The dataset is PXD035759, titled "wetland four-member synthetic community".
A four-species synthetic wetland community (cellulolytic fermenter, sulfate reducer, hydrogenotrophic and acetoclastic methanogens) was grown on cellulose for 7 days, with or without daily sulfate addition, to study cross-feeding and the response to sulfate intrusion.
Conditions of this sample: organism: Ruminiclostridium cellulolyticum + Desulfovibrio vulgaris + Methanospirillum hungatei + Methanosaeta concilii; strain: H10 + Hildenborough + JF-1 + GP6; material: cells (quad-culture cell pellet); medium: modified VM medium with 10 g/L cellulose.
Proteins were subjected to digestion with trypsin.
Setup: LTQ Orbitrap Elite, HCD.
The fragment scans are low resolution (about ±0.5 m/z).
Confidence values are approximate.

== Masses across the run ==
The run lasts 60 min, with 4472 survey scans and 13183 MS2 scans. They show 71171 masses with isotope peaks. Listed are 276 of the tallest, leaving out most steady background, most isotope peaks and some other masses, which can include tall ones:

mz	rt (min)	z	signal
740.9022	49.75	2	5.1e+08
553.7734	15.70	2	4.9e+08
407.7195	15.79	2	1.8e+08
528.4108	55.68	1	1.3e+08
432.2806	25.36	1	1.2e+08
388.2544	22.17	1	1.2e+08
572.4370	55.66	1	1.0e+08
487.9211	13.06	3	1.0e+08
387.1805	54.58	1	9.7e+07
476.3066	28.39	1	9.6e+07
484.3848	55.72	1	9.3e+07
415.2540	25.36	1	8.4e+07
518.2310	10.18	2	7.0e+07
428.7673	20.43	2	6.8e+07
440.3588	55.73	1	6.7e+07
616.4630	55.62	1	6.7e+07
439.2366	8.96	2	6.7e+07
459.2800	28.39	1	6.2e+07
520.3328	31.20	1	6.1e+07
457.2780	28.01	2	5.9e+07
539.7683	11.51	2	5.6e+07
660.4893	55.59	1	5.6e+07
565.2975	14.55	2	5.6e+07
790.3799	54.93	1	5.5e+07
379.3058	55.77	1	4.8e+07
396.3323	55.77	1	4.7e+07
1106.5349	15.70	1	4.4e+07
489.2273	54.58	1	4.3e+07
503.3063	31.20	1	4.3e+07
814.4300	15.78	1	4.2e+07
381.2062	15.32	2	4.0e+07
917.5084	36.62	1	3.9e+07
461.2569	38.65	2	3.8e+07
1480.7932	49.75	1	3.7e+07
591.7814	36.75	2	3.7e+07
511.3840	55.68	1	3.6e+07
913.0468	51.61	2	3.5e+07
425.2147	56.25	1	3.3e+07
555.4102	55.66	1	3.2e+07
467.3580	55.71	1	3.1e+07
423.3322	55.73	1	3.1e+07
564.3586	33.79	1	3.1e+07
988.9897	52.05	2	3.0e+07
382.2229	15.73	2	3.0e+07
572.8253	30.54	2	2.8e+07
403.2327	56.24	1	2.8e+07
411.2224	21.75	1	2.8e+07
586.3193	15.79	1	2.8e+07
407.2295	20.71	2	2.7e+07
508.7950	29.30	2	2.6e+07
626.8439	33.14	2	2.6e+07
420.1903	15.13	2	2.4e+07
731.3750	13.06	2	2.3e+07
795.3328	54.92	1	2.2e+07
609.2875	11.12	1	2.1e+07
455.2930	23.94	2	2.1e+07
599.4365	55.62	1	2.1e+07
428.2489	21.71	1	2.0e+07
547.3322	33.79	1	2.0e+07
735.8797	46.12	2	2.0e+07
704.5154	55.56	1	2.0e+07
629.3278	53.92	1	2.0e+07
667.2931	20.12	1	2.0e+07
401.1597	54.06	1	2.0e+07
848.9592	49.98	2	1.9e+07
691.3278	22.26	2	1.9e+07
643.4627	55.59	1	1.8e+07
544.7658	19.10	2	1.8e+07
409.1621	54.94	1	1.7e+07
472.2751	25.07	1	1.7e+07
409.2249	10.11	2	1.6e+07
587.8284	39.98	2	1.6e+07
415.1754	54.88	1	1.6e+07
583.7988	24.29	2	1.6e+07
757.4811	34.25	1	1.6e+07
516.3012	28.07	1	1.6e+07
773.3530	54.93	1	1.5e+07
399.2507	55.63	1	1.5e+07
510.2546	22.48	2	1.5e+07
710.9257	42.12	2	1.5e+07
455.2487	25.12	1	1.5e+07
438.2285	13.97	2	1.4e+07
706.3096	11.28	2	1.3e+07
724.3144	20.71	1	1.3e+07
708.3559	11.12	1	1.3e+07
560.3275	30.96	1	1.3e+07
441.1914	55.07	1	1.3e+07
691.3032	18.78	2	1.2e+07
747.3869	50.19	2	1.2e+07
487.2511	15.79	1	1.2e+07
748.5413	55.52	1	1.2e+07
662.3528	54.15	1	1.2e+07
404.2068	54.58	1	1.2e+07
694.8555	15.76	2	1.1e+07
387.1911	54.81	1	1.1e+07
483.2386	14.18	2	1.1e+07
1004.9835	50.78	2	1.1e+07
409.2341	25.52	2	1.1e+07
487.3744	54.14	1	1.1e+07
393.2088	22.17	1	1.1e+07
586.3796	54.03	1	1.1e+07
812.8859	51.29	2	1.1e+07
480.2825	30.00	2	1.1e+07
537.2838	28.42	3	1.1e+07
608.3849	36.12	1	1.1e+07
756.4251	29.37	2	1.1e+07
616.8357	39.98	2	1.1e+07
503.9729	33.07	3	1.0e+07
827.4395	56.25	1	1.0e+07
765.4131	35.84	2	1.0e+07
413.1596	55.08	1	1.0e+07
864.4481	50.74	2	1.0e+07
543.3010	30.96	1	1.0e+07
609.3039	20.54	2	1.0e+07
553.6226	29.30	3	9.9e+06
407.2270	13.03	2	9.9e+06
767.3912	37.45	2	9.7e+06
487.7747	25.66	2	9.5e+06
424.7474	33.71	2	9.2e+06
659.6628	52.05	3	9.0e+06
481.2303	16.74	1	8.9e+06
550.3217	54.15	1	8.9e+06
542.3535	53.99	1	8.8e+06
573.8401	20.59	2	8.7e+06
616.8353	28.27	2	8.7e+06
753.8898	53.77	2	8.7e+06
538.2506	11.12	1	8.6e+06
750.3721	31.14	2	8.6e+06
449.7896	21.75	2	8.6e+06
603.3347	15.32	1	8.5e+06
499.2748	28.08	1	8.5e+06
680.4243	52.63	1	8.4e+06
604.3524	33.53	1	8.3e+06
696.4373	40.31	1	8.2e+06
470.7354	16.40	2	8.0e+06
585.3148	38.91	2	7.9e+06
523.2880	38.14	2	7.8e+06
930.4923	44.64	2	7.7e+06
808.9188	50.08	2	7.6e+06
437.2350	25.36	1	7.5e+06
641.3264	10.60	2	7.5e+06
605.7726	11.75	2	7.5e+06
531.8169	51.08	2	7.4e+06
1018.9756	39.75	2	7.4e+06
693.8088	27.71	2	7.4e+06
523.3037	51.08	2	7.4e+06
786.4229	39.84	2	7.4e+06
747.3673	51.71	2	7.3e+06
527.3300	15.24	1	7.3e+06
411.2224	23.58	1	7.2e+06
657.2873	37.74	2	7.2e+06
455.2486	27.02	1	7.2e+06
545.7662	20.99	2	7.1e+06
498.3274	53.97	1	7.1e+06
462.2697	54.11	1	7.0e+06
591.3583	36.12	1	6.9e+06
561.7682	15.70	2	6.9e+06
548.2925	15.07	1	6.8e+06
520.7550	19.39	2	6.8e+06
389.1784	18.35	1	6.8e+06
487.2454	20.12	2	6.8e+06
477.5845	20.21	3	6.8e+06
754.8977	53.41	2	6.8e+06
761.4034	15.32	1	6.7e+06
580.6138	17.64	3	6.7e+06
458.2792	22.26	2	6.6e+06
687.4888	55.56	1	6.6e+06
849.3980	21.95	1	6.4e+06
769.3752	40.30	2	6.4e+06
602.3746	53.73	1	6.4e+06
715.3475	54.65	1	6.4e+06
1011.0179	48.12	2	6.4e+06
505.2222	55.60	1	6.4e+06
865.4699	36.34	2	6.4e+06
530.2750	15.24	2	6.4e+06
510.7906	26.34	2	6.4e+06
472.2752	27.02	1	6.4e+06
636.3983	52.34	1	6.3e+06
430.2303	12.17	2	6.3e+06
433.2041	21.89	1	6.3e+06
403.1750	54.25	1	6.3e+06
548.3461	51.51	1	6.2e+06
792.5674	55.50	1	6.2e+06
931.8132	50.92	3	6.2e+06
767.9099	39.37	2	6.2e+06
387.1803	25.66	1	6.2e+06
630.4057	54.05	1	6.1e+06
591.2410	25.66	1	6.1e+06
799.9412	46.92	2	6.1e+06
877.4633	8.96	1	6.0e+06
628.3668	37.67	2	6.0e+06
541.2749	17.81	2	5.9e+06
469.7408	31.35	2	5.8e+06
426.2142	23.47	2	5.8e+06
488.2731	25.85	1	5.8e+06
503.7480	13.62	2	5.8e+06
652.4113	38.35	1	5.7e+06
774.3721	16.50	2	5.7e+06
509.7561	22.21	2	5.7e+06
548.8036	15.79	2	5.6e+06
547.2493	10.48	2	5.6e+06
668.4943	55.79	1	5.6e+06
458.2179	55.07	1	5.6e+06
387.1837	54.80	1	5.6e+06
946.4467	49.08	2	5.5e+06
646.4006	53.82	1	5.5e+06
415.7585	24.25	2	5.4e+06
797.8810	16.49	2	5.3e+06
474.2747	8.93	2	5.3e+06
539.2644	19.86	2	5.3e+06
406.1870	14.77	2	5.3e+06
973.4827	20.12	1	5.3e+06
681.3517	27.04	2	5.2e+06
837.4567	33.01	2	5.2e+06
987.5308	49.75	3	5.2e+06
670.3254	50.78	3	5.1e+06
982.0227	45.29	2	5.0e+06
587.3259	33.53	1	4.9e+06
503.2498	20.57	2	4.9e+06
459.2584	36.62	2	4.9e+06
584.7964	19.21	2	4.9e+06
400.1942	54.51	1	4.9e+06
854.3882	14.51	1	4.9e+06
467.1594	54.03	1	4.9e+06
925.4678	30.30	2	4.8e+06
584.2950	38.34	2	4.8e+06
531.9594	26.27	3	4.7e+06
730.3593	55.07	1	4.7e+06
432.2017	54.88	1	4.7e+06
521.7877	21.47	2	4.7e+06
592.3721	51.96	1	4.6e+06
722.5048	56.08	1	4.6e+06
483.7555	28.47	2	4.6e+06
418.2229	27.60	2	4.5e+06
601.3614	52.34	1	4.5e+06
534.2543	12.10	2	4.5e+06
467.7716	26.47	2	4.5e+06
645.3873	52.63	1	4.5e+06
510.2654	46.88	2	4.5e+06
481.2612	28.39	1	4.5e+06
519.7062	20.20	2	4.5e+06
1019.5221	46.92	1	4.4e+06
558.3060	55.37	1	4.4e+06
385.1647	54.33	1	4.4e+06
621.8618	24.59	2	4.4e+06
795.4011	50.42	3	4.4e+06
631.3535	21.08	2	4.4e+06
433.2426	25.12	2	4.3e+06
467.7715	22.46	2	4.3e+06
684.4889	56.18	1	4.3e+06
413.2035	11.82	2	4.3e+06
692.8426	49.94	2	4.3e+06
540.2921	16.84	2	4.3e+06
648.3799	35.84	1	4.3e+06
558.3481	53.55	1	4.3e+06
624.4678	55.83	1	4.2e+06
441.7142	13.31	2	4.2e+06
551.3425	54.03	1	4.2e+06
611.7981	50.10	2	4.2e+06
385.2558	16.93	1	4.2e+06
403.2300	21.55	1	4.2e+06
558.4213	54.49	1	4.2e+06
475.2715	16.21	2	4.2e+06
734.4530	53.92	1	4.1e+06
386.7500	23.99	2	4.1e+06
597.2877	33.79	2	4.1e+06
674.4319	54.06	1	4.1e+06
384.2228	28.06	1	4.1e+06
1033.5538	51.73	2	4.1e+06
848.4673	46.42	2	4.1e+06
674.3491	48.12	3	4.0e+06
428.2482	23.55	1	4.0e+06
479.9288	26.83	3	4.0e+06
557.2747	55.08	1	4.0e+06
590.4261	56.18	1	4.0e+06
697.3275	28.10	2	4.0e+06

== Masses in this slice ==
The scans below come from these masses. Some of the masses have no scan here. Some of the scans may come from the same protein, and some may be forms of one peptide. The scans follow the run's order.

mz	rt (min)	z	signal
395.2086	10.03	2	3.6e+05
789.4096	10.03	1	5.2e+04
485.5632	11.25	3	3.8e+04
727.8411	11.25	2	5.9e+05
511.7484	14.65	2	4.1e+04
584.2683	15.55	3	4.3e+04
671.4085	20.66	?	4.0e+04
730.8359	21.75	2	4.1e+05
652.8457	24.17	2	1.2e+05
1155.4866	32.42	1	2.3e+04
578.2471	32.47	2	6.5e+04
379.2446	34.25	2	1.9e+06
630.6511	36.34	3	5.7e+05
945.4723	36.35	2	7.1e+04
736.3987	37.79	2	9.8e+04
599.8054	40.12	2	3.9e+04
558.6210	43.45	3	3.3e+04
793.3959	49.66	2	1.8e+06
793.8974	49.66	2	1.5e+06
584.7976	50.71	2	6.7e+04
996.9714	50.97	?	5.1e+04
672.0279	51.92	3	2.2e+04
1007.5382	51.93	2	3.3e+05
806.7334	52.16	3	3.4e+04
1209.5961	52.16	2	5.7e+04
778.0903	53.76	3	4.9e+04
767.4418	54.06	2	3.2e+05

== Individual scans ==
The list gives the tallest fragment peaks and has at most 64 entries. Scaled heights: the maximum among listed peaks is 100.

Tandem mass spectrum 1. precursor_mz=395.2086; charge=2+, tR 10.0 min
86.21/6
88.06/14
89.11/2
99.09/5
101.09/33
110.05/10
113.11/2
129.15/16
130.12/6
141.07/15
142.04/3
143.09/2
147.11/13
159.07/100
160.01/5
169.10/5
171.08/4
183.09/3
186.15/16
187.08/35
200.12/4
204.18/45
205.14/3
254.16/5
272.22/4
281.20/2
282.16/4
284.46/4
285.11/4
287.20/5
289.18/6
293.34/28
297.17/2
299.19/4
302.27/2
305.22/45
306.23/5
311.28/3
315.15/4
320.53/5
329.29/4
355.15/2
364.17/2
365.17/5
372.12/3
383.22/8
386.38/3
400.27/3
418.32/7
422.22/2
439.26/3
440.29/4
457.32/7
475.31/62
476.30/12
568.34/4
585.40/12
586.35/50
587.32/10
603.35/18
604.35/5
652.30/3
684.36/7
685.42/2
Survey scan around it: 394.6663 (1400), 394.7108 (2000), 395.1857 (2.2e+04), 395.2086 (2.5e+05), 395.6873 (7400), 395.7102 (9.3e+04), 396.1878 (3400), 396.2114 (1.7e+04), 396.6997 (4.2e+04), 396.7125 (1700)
Interpreted peaks: y1 147.11; y2 204.18; y3 305.22; y4 418.32; y5 475.31; y6 603.35; b2 187.08; b3 315.15; b4 372.12; b6 586.35; y1-H2O 129.15; y2-H2O 186.15; y4-H2O 400.27; y6-H2O 585.40; y6-H2O++ 293.34; b2-H2O 169.10; b3-H2O 297.17; b4-NH3 355.15; b6-H2O 568.34; a1 88.06; a2 159.07; imm L/I 86.21; y5 13C 476.30; b6 13C 587.32; y6 13C 604.35
First choice: DAQGLTGK [99%]
Protein: Bacterial Pleckstrin homology domain-containing protein (Ccel_3190, B8I0F4)

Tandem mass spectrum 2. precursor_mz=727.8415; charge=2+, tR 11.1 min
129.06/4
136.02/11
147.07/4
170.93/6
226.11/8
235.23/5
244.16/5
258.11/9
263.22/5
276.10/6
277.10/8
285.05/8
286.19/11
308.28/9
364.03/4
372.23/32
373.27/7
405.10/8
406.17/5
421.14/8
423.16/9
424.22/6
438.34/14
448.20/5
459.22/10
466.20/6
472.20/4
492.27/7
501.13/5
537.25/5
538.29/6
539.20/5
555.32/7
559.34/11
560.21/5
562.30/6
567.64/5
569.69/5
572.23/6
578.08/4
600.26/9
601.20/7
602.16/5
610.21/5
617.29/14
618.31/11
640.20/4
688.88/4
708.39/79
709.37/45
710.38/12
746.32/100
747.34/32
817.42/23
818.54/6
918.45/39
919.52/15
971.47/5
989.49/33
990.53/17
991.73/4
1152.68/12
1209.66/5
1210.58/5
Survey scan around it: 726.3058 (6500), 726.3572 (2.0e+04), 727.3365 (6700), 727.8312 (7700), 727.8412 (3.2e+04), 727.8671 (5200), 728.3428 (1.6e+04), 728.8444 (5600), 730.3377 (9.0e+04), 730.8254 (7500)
Interpreted peaks: y1 147.07; y3 372.23; y4 459.22; y6 617.29; y7 746.32; y8 817.42; y9 918.45; y10 989.49; y11 1152.68; y12 1209.66; b5 466.20; b6 537.25; y1-H2O 129.06; y2-NH3 258.11; y6-NH3 600.26; y10-H2O 971.47; b4-H2O 285.05; b5-H2O 448.20; a5 438.34; imm Y 136.02; y3 13C 373.27; y7 13C 747.34; y8 13C 818.54; y9 13C 919.52; y10 13C 990.53
First choice: ASSGYATAEGTSPQK [99%]
Protein: Glucanase (cel9P, Q0PRM9)

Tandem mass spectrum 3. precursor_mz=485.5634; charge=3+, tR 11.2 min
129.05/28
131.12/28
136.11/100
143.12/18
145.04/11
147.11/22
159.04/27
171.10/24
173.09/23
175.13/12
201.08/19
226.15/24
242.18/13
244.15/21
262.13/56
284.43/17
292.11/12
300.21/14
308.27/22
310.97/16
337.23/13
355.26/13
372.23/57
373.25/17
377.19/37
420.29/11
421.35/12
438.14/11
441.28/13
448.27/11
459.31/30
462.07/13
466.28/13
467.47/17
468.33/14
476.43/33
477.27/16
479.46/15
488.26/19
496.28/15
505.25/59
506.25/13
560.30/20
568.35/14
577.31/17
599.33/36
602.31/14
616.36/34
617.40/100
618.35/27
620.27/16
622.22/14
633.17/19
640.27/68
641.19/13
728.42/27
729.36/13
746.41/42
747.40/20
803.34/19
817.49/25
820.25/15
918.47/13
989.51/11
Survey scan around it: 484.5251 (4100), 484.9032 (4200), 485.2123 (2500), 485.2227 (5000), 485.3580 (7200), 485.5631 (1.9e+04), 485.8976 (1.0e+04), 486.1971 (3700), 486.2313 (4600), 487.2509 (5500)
Same neutral mass as scan 2, at another charge and at about the same time. The peaks in common include that scan's y1, y3, y4, y6, y7, y8, y9 and y10.
Interpreted peaks: y1 147.11; y3 372.23; y4 459.31; y5 560.30; y6 617.40; y7 746.41; y8 817.49; y9 918.47; y10 989.51; b2 159.04; b5 466.28; y4-H2O 441.28; y6-H2O 599.33; b7-H2O 620.27; a2 131.12; b8++ or y3-NH3 355.26; b10++ or b5-H2O 448.27; imm Y 136.11; y3 13C 373.25; y6 13C 618.35; y7 13C 747.40
First choice: ASSGYATAEGTSPQK [99%]
Protein: Glucanase (cel9P, Q0PRM9)

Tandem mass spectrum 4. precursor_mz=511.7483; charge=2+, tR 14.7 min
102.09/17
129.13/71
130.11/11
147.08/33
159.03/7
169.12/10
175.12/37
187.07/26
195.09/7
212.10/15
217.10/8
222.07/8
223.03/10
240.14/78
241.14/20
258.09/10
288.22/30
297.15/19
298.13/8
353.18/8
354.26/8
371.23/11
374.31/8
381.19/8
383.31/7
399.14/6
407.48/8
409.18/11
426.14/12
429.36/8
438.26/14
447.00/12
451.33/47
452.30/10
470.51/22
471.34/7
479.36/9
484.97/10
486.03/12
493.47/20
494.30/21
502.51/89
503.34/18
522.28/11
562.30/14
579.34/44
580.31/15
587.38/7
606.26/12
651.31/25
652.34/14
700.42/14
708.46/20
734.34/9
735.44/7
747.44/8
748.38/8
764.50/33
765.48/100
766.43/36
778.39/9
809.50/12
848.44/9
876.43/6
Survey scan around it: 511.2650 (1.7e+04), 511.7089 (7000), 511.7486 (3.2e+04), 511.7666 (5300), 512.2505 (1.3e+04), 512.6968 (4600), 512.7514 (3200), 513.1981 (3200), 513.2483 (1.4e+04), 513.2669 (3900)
Interpreted peaks: y1 175.12; y2 288.22; y3 451.33; y4 579.34; y5 708.46; y6 765.48; y6++ 383.31; b2 258.09; b7 848.44; y4-NH3 562.30; y6-H2O 747.44; y6-NH3 748.38; y7-NH3 876.43; b2-H2O 240.14; b3-H2O 297.15; b4-H2O 426.14; a1 102.09; prec-H2O++ 502.51; y3 13C 452.30; y4 13C 580.31; y6 13C 766.43
First choice: EQGEQYLR [99%]
Protein: Appr-1-p processing domain protein (Ccel_0191, B8I4Z8)

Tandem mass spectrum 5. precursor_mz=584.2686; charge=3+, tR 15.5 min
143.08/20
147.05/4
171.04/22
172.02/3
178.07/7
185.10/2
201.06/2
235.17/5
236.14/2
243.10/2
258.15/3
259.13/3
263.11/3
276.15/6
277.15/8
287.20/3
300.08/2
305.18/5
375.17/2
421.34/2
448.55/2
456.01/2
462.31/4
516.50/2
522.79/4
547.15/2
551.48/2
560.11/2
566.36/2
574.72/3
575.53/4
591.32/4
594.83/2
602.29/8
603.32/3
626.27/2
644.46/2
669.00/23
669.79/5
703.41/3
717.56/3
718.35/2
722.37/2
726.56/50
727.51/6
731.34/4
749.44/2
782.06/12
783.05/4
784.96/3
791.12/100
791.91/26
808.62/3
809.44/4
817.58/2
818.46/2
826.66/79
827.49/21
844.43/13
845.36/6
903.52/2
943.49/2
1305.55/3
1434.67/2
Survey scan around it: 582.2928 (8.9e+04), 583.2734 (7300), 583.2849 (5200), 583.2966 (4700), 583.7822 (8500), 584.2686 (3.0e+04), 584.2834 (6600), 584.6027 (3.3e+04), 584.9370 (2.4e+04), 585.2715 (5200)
Interpreted peaks: y1 147.05; y2 276.15; y3 375.17; y4 462.31; y5 591.32; y6 722.37; y7 809.44; y12++ 669.00; y13++ 726.56; y14++ 791.12; y15++ 826.66; y15+++ 551.48; b2 171.04; b3 300.08; y2-H2O 258.15; y14-H2O++ 782.06; a2 143.08
First choice: VAEN[Deamidated]GRANESMESVEK [80%]; alternatively VAENGRAN[Deamidated]ESMESVEK [10%]
Protein: Glycosyltransferase 36 (Ccel_1439, B8I1W7)

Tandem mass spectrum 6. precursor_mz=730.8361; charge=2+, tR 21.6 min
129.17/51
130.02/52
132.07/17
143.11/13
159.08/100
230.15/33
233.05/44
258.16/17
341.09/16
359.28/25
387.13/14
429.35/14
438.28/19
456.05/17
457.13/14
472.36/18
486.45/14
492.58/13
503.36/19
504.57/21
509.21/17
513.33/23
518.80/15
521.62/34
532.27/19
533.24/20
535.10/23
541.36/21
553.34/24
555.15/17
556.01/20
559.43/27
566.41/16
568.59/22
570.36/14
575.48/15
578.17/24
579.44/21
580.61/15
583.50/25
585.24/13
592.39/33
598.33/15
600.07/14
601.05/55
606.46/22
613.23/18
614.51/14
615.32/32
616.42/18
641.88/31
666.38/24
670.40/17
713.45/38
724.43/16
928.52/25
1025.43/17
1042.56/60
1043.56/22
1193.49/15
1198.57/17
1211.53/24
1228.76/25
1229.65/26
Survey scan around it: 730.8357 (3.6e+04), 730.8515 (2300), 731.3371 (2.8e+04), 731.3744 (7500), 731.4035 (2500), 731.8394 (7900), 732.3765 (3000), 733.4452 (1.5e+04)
Interpreted peaks: y2 233.05; y4 533.24; b2 230.15; b3 359.28; b5 559.43; b7 713.45; b9 928.52; b10 1042.56; b11 1228.76; b5-H2O 541.36; b6-H2O 598.33; b11-NH3 1211.53; imm W 159.08; b10 13C 1043.56
First choice: TKEEAGPTNNWVD [99%]
Protein: Phosphoenolpyruvate carboxykinase [GTP] (pckG, B8I519)

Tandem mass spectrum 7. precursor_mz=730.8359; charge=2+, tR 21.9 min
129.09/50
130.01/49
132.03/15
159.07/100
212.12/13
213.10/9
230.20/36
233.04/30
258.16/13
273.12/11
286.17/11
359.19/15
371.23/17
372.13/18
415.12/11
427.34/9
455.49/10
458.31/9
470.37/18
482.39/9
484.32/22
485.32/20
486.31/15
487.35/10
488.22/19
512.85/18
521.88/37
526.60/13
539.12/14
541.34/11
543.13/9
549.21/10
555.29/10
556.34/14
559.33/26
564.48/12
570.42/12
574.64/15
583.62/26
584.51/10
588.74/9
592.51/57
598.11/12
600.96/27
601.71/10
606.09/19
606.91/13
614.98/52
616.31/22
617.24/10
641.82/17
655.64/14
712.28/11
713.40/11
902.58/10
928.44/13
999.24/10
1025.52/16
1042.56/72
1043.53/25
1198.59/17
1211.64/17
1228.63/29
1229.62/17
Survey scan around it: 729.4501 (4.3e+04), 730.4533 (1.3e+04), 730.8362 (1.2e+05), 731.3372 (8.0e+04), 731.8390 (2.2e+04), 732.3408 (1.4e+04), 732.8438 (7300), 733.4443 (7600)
Same precursor as scan 6 and at about the same time. Recurring here: scan 6's b2, b3, b5, b7, b9, b10, b11 and y2.
Interpreted peaks: y2 233.04; y8 902.58; b2 230.20; b3 359.19; b4 488.22; b5 559.33; b6 616.31; b7 713.40; b9 928.44; b10 1042.56; b10++ 521.88; b11 1228.63; b11++ 614.98; b2-H2O 212.12; b4-H2O 470.37; b5-H2O 541.34; b10-NH3 1025.52; b11-NH3 1211.64; imm W 159.07; b6 13C 617.24; b10 13C 1043.53; b11 13C 1229.62
First choice: TKEEAGPTNNWVD [99%]
Protein: Phosphoenolpyruvate carboxykinase [GTP] (pckG, B8I519)

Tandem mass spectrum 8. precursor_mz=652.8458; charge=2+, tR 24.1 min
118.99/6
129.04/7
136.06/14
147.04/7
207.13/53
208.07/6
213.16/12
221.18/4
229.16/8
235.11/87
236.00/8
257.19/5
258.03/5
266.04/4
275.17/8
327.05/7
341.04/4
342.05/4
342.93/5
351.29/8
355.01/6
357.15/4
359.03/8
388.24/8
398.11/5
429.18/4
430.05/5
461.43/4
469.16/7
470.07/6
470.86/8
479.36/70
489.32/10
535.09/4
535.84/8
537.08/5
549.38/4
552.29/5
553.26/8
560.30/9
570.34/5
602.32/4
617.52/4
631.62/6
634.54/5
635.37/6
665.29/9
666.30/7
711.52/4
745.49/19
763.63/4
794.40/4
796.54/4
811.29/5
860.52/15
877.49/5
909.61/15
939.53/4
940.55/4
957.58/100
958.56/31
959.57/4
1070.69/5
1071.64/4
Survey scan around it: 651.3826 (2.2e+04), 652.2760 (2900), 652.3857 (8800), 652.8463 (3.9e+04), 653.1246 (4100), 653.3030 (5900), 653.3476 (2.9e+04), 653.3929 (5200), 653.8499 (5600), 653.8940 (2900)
Interpreted peaks: nothing assigned
First choice: no reliable match

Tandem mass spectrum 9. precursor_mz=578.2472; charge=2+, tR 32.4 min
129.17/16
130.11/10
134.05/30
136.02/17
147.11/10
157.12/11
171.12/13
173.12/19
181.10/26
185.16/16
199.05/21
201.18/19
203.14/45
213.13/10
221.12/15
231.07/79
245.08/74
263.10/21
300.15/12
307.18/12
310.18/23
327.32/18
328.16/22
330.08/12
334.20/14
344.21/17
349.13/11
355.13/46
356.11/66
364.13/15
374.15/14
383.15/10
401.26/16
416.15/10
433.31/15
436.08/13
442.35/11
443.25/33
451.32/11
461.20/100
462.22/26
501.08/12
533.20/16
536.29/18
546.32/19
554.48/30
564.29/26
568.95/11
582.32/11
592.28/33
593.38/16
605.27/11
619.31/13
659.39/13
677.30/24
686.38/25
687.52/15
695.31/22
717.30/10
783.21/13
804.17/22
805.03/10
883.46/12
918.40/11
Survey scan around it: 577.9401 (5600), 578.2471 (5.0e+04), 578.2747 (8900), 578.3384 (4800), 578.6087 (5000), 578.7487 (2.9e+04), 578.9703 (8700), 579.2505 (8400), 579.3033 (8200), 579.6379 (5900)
Interpreted peaks: y1 134.05; y2 263.10; y3 364.13; y4 461.20; y5 592.28; b2 231.07; b3 344.21; b4 401.26; b5 564.29; b6 695.31; y2-H2O 245.08; b2-H2O 213.13; b4-H2O 383.15; b5-H2O 546.32; b6-H2O 677.30; a2 203.14; imm Y 136.02; y4 13C 462.22; y5 13C 593.38
First choice: TEIGYMPTED [99%]
Protein: Phosphoenolpyruvate carboxykinase [GTP] (pckG, B8I519)

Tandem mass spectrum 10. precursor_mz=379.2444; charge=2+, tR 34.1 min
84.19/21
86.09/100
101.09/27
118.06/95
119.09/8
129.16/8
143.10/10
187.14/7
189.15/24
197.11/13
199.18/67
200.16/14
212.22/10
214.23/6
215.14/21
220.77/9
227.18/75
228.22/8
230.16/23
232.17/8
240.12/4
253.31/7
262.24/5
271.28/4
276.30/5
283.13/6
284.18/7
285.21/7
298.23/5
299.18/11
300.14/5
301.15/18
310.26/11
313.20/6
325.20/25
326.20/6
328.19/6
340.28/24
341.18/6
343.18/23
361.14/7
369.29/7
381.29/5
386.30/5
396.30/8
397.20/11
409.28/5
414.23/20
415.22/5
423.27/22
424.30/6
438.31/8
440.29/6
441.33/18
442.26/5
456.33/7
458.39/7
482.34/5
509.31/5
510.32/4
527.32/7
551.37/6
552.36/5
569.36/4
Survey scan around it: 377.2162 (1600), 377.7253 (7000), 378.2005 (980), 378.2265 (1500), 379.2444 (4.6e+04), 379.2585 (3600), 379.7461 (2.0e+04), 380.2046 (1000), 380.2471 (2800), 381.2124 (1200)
Interpreted peaks: y1 118.06; y2 189.15; b2 227.18; b3 340.28; b4 441.33; b5 569.36; y1-NH3 101.09; y3-H2O 299.18; b4-H2O 423.27; b5-H2O 551.37; a2 199.18; b4-H2O 13C 424.30; b4 13C 442.26
First choice: IILTQAV [75%]; alternatively other [25%]
Protein: Glucanase (cel9P, Q0PRM9), if the peptide is right

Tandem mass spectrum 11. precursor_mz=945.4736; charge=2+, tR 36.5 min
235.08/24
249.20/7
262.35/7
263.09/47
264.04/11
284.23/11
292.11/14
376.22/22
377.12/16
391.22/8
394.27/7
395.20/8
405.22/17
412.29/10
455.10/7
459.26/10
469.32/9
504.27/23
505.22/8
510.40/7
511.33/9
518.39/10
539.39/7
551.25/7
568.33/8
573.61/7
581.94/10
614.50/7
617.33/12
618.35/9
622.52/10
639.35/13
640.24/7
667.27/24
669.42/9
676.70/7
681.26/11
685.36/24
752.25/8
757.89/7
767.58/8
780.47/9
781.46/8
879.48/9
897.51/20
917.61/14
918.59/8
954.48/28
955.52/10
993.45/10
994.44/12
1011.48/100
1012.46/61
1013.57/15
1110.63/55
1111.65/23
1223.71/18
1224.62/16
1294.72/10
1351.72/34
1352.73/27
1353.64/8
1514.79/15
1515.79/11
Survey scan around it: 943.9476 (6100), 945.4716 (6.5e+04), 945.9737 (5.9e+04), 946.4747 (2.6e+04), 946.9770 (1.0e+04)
Interpreted peaks: y2 284.23; y3 412.29; y5 614.50; y6 685.36; y8 897.51; y9 954.48; y10 1011.48; y11 1110.63; y12 1223.71; y13 1294.72; y14 1351.72; y14++ 676.70; y15 1514.79; y15++ 757.89; b2 263.09; b3 376.22; b4 539.39; b7 780.47; b8 879.48; y3-H2O 394.27; y3-NH3 395.20; y4-NH3 510.40; y10-NH3 994.44; a2 235.08; a4 511.33; a5 568.33; a6 639.35; b6 or y6-H2O 667.27; b10 or y10-H2O 993.45; y9 13C 955.52; y10 13C 1012.46; y11 13C 1111.65; y12 13C 1224.62; y14 13C 1352.73; y15 13C 1515.79
First choice: YVLYGALVGGPDASDQHK [99%]
Protein: Glucanase (cel9P, Q0PRM9)

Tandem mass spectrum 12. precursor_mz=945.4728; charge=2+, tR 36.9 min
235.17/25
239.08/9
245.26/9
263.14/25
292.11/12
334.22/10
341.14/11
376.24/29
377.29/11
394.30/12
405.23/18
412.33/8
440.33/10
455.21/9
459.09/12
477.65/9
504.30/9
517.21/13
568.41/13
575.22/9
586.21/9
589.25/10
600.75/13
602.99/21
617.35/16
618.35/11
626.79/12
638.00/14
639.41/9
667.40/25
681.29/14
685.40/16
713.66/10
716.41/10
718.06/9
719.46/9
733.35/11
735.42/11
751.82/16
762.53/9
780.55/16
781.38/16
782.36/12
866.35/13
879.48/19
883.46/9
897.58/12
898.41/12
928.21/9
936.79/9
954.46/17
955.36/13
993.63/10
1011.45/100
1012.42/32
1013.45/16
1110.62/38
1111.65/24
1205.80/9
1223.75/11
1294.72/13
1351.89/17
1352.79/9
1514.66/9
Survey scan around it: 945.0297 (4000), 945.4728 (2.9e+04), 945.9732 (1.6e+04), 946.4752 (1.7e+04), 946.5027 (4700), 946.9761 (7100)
Same precursor as scan 11 and at about the same time. The peaks in common include scan 11's y6, y8, y9, y10, y11, y12, y13 and y15.
Interpreted peaks: y3 412.33; y6 685.40; y8 897.58; y9 954.46; y10 1011.45; y11 1110.62; y12 1223.75; y13 1294.72; y15 1514.66; b2 263.14; b3 376.24; b6 667.40; b7 780.55; b10 993.63; b12 1205.80; y3-H2O 394.30; b2-H2O 245.26; b7-H2O 762.53; a2 235.17; a5 568.41; a6 639.41; b8 or y8-H2O 879.48; prec-H2O++ 936.79; b3 13C 377.29; y9 13C 955.36; y10 13C 1012.42; y11 13C 1111.65
First choice: YVLYGALVGGPDASDQHK [99%]
Protein: Glucanase (cel9P, Q0PRM9)

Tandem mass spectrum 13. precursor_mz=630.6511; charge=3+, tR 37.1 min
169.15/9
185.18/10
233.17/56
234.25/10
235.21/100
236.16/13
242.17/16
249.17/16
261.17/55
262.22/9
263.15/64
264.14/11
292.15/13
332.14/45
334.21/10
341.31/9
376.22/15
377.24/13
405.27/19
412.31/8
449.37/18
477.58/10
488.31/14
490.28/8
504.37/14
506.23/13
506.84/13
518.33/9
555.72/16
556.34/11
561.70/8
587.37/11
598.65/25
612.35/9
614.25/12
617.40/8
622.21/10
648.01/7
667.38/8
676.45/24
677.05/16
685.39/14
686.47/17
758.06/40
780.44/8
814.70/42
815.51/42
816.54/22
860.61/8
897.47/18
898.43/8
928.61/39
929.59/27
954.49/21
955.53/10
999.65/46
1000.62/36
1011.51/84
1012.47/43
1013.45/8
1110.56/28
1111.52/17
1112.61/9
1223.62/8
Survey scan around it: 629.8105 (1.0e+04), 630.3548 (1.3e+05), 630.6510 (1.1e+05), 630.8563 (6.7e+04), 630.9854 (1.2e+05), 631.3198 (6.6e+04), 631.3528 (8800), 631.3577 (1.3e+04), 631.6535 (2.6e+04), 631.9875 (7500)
The same neutral mass as scan 12, in a different charge state and at about the same time. Recurring here: that scan's b7, y3, y6, y8, y9, y10, y11 and y12.
Interpreted peaks: y3 412.31; y5 614.25; y6 685.39; y8 897.47; y8++ 449.37; y9 954.49; y10 1011.51; y10++ 506.23; y11 1110.56; y11++ 555.72; y12 1223.62; y12++ 612.35; y13++ 648.01; y14++ 676.45; y15++ 758.06; y16++ 814.70; b2 263.15; b3 376.22; b7 780.44; b10-H2O++ 488.31; a2 235.21; b6 or y6-H2O 667.38; y8 13C 898.43; y9 13C 955.53; y10 13C 1012.47; y11 13C 1111.52
First choice: YVLYGALVGGPDASDQHK [99%]
Protein: Glucanase (cel9P, Q0PRM9)

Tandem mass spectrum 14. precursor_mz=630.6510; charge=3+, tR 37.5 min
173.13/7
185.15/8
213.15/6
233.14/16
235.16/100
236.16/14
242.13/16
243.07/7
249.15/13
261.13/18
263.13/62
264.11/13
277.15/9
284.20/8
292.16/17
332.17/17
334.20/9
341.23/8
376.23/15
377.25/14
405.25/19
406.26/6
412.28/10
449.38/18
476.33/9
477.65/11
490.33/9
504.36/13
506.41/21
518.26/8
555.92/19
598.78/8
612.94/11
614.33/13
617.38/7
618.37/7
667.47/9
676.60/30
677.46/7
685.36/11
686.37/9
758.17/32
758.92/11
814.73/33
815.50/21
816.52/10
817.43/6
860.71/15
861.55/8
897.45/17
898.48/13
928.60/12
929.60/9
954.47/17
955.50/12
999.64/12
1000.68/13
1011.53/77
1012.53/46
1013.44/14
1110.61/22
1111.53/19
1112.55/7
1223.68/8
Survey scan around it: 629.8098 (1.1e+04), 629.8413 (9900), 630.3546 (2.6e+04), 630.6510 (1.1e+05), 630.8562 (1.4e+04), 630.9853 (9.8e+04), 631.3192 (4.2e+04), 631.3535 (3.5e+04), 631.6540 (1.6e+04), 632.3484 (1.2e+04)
The same neutral mass as scan 12, at another charge. Shared peaks include scan 12's b3, y3, y6, y8, y9, y10, y11 and y12.
Interpreted peaks: y2 284.20; y3 412.28; y5 614.33; y6 685.36; y8 897.45; y8++ 449.38; y9 954.47; y9++ 477.65; y10 1011.53; y10++ 506.41; y11 1110.61; y11++ 555.92; y12 1223.68; y14++ 676.60; y15++ 758.17; y16++ 814.73; b2 263.13; b3 376.23; a2 235.16; b6 or y14-H2O++ 667.47; y9 13C 955.50; y10 13C 1012.53; y11 13C 1111.53
First choice: YVLYGALVGGPDASDQHK [99%]
Protein: Glucanase (cel9P, Q0PRM9)

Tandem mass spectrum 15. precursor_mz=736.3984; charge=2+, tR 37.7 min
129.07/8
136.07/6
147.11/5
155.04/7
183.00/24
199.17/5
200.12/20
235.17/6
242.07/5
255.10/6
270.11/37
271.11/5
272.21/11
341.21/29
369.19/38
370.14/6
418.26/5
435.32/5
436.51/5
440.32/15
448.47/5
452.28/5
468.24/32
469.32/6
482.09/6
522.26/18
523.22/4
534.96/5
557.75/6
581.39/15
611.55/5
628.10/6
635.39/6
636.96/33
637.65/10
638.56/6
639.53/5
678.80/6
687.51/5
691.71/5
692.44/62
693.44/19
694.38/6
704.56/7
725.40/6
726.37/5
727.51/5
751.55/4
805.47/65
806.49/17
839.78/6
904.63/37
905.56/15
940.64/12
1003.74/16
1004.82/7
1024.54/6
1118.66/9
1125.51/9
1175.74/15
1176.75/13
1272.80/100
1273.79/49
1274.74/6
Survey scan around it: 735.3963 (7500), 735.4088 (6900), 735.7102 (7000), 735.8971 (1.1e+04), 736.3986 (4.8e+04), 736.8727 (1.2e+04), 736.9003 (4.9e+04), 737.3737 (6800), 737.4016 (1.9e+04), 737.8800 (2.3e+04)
Interpreted peaks: y2 272.21; y3 435.32; y4 522.26; y5 635.39; y6 692.44; y7 805.47; y8 904.63; y9 1003.74; y10 1118.66; y11 1175.74; y12 1272.80; y12++ 636.96; b2 200.12; y3-NH3 418.26; b2-NH3 183.00; b5-NH3 452.28; imm Y 136.07; y4 13C 523.22; y6 13C 693.44; y7 13C 806.49; y8 13C 905.56; y9 13C 1004.82; y11 13C 1176.75; y12 13C 1273.79
First choice: AQPGDVVIGISYPR [99%]
Protein: Transcriptional regulator, RpiR family (Ccel_1734, B8I2U2)

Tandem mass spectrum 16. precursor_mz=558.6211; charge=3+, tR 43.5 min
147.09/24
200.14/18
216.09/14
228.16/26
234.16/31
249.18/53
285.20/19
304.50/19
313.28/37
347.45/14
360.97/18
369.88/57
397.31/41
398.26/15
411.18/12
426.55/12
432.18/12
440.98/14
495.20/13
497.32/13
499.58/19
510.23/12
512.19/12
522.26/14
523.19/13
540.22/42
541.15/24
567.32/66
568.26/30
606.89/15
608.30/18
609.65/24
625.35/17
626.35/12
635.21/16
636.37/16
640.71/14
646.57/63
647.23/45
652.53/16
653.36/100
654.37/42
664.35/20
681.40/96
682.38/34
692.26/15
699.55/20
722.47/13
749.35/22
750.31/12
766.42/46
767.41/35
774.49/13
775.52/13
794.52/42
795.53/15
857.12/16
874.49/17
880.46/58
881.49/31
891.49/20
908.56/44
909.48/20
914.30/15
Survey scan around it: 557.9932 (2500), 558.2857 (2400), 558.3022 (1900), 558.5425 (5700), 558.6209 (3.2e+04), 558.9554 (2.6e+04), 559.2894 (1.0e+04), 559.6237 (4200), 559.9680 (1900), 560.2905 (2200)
Interpreted peaks: y1 147.09; y2 234.16; y3 397.31; y4 510.23; y5 567.32; y6 681.40; y7 794.52; y8 908.56; b4 411.18; b5 540.22; b6 653.36; b7 766.42; b8 880.46; b8++ 440.98; b9++ 497.32; y6-NH3 664.35; y8-NH3 891.49; b5-H2O 522.26; a6 625.35; y3 13C 398.26; y5 13C 568.26; b6 13C 654.37; y6 13C 682.38; y7 13C 795.53; b8 13C 881.49; y8 13C 909.48
First choice: GTHDELLNLNGLYSK [99%]
Protein: ABC transporter related (Ccel_3351, B8I1K5)

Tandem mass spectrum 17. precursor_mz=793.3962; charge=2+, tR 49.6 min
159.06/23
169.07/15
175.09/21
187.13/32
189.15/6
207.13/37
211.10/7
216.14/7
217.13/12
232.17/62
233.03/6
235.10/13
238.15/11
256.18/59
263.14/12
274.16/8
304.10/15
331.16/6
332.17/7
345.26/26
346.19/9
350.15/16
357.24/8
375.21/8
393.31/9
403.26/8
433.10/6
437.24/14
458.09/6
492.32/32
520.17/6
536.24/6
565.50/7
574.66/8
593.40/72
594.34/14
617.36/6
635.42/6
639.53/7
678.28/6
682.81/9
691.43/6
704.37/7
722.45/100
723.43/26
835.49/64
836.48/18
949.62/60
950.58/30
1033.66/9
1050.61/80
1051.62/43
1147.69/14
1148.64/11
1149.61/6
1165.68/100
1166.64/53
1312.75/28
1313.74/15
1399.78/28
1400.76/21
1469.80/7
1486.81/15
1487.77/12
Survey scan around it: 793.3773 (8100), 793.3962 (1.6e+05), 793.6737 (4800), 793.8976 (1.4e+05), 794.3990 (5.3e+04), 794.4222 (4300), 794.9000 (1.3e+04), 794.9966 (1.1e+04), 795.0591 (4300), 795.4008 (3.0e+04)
Interpreted peaks: y1 175.09; y2 232.17; y3 345.26; y4 492.32; y5 593.40; y6 722.45; y7 835.49; y8 949.62; y9 1050.61; y10 1165.68; y11 1312.75; y12 1399.78; y13 1486.81; b2 187.13; b3 274.16; b5 536.24; y6-H2O 704.37; y9-NH3 1033.66; y10-H2O 1147.69; y12-H2O++ 691.43; y13-NH3 1469.80; b2-H2O 169.07; b3-H2O 256.18; b4-H2O 403.26; a2 159.06; a4 393.31; y5 13C 594.34; y6 13C 723.43; y7 13C 836.48; y8 13C 950.58; y9 13C 1051.62; y10 13C 1166.64; y11 13C 1313.74; y12 13C 1400.76; y13 13C 1487.77
First choice: VSSFDTNLETFIGR [99%]
Protein: Glycosyltransferase 36 (Ccel_1439, B8I1W7)

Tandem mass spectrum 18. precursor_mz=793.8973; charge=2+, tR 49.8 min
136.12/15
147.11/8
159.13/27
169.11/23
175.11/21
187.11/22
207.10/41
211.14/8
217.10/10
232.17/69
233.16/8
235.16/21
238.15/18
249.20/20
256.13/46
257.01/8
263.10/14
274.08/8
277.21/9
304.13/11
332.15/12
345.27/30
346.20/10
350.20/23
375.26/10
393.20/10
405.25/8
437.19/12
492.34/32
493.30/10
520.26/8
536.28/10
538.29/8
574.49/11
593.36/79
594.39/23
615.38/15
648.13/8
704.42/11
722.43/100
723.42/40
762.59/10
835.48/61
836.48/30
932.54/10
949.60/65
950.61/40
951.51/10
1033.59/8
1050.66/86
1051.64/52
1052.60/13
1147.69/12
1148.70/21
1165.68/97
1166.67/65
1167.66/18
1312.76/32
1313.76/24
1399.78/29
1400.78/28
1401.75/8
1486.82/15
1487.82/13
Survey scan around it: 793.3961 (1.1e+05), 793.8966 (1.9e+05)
Interpreted peaks: y1 175.11; y2 232.17; y3 345.27; y4 492.34; y5 593.36; y6 722.43; y7 835.48; y8 949.60; y9 1050.66; y10 1165.68; y11 1312.76; y12 1399.78; y13 1486.82; b2 187.11; b3 274.08; b5 536.28; y6-H2O 704.42; y8-NH3 932.54; y9-NH3 1033.59; y10-H2O 1147.69; y10-NH3 1148.70; y10-H2O++ 574.49; y11-H2O++ 648.13; b2-H2O 169.11; b3-H2O 256.13; a2 159.13; a4 393.20; y4 13C 493.30; y5 13C 594.39; y6 13C 723.42; y7 13C 836.48; y8 13C 950.61; y9 13C 1051.64; y10 13C 1166.67; y11 13C 1313.76; y12 13C 1400.78; y13 13C 1487.82
First choice: VSSFDTNLETFIGR with an M+1 precursor [99%]
Protein: Glycosyltransferase 36 (Ccel_1439, B8I1W7)

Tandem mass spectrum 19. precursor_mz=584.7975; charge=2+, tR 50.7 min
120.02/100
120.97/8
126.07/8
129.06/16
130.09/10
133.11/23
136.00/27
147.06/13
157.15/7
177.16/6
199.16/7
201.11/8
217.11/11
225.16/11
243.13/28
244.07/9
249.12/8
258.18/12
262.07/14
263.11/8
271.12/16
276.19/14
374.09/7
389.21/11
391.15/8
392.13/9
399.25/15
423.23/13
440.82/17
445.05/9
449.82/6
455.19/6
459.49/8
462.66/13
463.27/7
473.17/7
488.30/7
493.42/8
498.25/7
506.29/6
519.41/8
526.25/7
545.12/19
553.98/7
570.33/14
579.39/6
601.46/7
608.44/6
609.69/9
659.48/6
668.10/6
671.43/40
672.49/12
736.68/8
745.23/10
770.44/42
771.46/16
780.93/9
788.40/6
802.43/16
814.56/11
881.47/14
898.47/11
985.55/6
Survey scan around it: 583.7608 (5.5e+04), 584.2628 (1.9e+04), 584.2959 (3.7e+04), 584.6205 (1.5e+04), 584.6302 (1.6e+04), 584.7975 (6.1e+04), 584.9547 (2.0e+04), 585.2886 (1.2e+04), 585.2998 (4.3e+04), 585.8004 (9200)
Interpreted peaks: nothing assigned
First choice: unknown

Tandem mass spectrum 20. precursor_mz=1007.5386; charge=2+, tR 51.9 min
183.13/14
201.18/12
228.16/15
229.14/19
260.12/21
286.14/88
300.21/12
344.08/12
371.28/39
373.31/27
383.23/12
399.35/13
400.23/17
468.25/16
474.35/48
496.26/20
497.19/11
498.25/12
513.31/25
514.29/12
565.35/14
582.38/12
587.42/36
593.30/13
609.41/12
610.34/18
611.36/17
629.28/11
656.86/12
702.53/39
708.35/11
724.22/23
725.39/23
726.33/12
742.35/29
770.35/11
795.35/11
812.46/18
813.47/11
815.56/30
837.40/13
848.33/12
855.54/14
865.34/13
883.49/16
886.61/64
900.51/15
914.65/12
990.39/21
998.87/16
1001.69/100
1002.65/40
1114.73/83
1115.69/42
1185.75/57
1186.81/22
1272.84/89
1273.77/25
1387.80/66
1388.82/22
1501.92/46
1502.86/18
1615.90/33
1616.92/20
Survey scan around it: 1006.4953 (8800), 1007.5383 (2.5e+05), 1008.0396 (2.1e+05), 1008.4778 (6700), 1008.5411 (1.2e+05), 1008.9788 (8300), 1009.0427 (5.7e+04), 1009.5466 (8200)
Interpreted peaks: y2 260.12; y3 373.31; y4 474.35; y5 587.42; y6 702.53; y7 815.56; y8 886.61; y9 1001.69; y10 1114.73; y11 1185.75; y11++ 593.30; y12 1272.84; y13 1387.80; y14 1501.92; y15 1615.90; b3 286.14; b4 399.35; b5 513.31; b7 742.35; b9 900.51; b5-NH3 496.26; b6-H2O 609.41; b6-NH3 610.34; b7-NH3 725.39; b8-NH3 812.46; b9-NH3 883.49; a4 371.28; prec-H2O++ 998.87; b7-NH3 13C 726.33; b8-NH3 13C 813.47; y9 13C 1002.65; y10 13C 1115.69; y11 13C 1186.81; y12 13C 1273.77; y13 13C 1388.82; y14 13C 1502.86; y15 13C 1616.92
First choice: LGDLNNDSAIDALDLTLLK [99%]
Protein: Glucanase (cel9P, Q0PRM9)

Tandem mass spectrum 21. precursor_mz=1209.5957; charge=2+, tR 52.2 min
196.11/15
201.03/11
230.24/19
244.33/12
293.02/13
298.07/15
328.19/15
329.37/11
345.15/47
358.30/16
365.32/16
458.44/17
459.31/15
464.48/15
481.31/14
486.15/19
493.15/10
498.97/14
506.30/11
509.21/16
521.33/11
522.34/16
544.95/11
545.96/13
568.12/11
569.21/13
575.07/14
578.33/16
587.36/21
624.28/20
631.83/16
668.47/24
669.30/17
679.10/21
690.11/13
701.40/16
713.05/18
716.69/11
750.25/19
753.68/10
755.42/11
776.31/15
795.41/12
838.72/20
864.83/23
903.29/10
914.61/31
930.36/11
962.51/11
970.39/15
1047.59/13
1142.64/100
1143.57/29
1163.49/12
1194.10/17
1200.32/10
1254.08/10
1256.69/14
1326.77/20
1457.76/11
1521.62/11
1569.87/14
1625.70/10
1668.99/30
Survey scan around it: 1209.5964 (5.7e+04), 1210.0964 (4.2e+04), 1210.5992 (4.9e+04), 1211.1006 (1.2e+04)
Interpreted peaks: y3 365.32; y4 464.48; y6 668.47; y10 1142.64; y12 1326.77; y14 1569.87; y15 1668.99; b2 230.24; b3 345.15; b4 458.44; b5 587.36; b10 1163.49; b3-NH3 328.19; y10 13C 1143.57
First choice: TQDIEYVNEALPDYVGFVFAK [99%]
Protein: N-(5'-phosphoribosyl)anthranilate isomerase (trpF, B8I0V1)

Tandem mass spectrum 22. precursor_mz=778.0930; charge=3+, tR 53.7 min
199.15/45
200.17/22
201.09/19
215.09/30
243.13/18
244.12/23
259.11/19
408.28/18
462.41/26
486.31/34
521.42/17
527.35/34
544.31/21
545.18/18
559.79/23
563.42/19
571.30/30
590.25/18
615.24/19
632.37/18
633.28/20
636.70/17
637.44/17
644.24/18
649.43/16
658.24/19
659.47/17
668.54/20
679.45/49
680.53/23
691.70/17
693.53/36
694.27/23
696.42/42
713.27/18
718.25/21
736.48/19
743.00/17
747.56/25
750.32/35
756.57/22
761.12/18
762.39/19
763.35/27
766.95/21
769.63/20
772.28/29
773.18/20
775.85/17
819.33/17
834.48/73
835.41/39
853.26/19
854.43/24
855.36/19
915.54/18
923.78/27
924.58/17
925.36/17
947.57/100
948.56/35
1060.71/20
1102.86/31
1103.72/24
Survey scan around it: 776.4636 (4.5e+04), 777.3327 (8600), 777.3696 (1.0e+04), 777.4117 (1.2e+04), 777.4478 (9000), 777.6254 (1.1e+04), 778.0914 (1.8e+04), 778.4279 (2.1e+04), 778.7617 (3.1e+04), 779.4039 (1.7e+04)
Interpreted peaks: y6 632.37; y7 747.56; y8 834.48; y9 947.57; y10 1060.71; y15++ 819.33; y20++ 1102.86; b2 244.12; b4 486.31; b6 696.42; b10++ 563.42; b12++ 693.53; b13++ 750.32; b6-NH3 679.45; b8++ or y4 462.41; prec-H2O+++ 772.28; b6-NH3 13C 680.53; y8 13C 835.41; y9 13C 948.56
First choice: KDIEPIKVSDFIISDGIDSIK [99%]
Protein: Lipoprotein (Ccel_1563, B8I2C2)

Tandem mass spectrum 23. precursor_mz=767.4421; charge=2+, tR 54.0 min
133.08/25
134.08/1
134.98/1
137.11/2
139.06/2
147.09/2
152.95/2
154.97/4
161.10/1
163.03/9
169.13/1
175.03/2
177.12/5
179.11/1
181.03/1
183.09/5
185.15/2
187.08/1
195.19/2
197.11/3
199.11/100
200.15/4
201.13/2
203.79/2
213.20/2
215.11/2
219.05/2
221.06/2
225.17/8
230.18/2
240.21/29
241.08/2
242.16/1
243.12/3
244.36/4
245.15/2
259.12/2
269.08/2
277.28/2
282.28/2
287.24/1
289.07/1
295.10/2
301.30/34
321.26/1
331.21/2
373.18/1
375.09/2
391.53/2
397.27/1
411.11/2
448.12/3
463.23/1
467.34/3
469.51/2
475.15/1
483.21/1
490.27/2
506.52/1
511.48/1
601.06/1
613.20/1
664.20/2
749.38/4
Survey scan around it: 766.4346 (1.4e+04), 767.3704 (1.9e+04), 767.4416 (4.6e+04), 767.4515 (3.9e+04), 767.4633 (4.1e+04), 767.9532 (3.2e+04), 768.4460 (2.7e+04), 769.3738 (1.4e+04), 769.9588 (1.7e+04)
Interpreted peaks: nothing assigned
First choice: none found

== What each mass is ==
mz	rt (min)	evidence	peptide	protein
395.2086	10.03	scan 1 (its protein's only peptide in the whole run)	DAQGLTGK	Bacterial Pleckstrin homology domain-containing protein (B8I0F4) (rests on one peptide)
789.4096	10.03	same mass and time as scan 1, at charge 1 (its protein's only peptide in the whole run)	DAQGLTGK	Bacterial Pleckstrin homology domain-containing protein (B8I0F4) (rests on one peptide)
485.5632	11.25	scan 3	ASSGYATAEGTSPQK	cel9P
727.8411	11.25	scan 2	ASSGYATAEGTSPQK	cel9P
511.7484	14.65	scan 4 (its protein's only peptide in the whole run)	EQGEQYLR	Appr-1-p processing domain protein (B8I4Z8) (rests on one peptide)
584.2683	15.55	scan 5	VAEN[Deamidated]GRANESMESVEK (site uncertain)	Glycosyltransferase 36 (B8I1W7)
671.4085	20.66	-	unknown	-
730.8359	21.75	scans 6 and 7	TKEEAGPTNNWVD	pckG
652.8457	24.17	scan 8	unknown	-
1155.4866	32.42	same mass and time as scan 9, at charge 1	TEIGYMPTED	pckG
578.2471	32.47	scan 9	TEIGYMPTED	pckG
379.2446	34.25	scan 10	IILTQAV (uncertain)	cel9P, if the peptide is right
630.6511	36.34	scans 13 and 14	YVLYGALVGGPDASDQHK	cel9P
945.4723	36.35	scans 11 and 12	YVLYGALVGGPDASDQHK	cel9P
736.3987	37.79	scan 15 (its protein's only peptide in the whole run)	AQPGDVVIGISYPR	Transcriptional regulator, RpiR family (B8I2U2) (rests on one peptide)
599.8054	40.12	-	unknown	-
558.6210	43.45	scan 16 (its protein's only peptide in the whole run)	GTHDELLNLNGLYSK	ABC transporter related (B8I1K5) (rests on one peptide)
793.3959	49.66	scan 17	VSSFDTNLETFIGR	Glycosyltransferase 36 (B8I1W7)
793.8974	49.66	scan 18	VSSFDTNLETFIGR with an M+1 precursor	Glycosyltransferase 36 (B8I1W7)
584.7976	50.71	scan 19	unknown	-
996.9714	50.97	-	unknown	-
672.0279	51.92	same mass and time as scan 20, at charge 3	LGDLNNDSAIDALDLTLLK	cel9P
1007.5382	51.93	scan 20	LGDLNNDSAIDALDLTLLK	cel9P
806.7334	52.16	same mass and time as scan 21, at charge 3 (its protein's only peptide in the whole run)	TQDIEYVNEALPDYVGFVFAK	trpF (rests on one peptide)
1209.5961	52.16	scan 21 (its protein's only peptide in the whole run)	TQDIEYVNEALPDYVGFVFAK	trpF (rests on one peptide)
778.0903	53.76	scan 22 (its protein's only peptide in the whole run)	KDIEPIKVSDFIISDGIDSIK	Lipoprotein (B8I2C2) (rests on one peptide)
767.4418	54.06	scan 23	unknown	-

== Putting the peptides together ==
- Scans 2, 3, 11, 12, 13, 14 and 20: 3 peptides of Glucanase (cel9P, Q0PRM9). These scans cover residues 455-487 and 718-736 of its 778 residues. Scan 10 may belong here too.
- Scans 5, 17 and 18: 2 peptides of Glycosyltransferase 36 (Ccel_1439, B8I1W7). These scans cover residues 202-215 and 572-587 of its 784 residues.
- Scans 6, 7 and 9: 2 peptides of Phosphoenolpyruvate carboxykinase [GTP] (pckG, B8I519). These scans cover residues 80-92 and 527-536 of its 597 residues.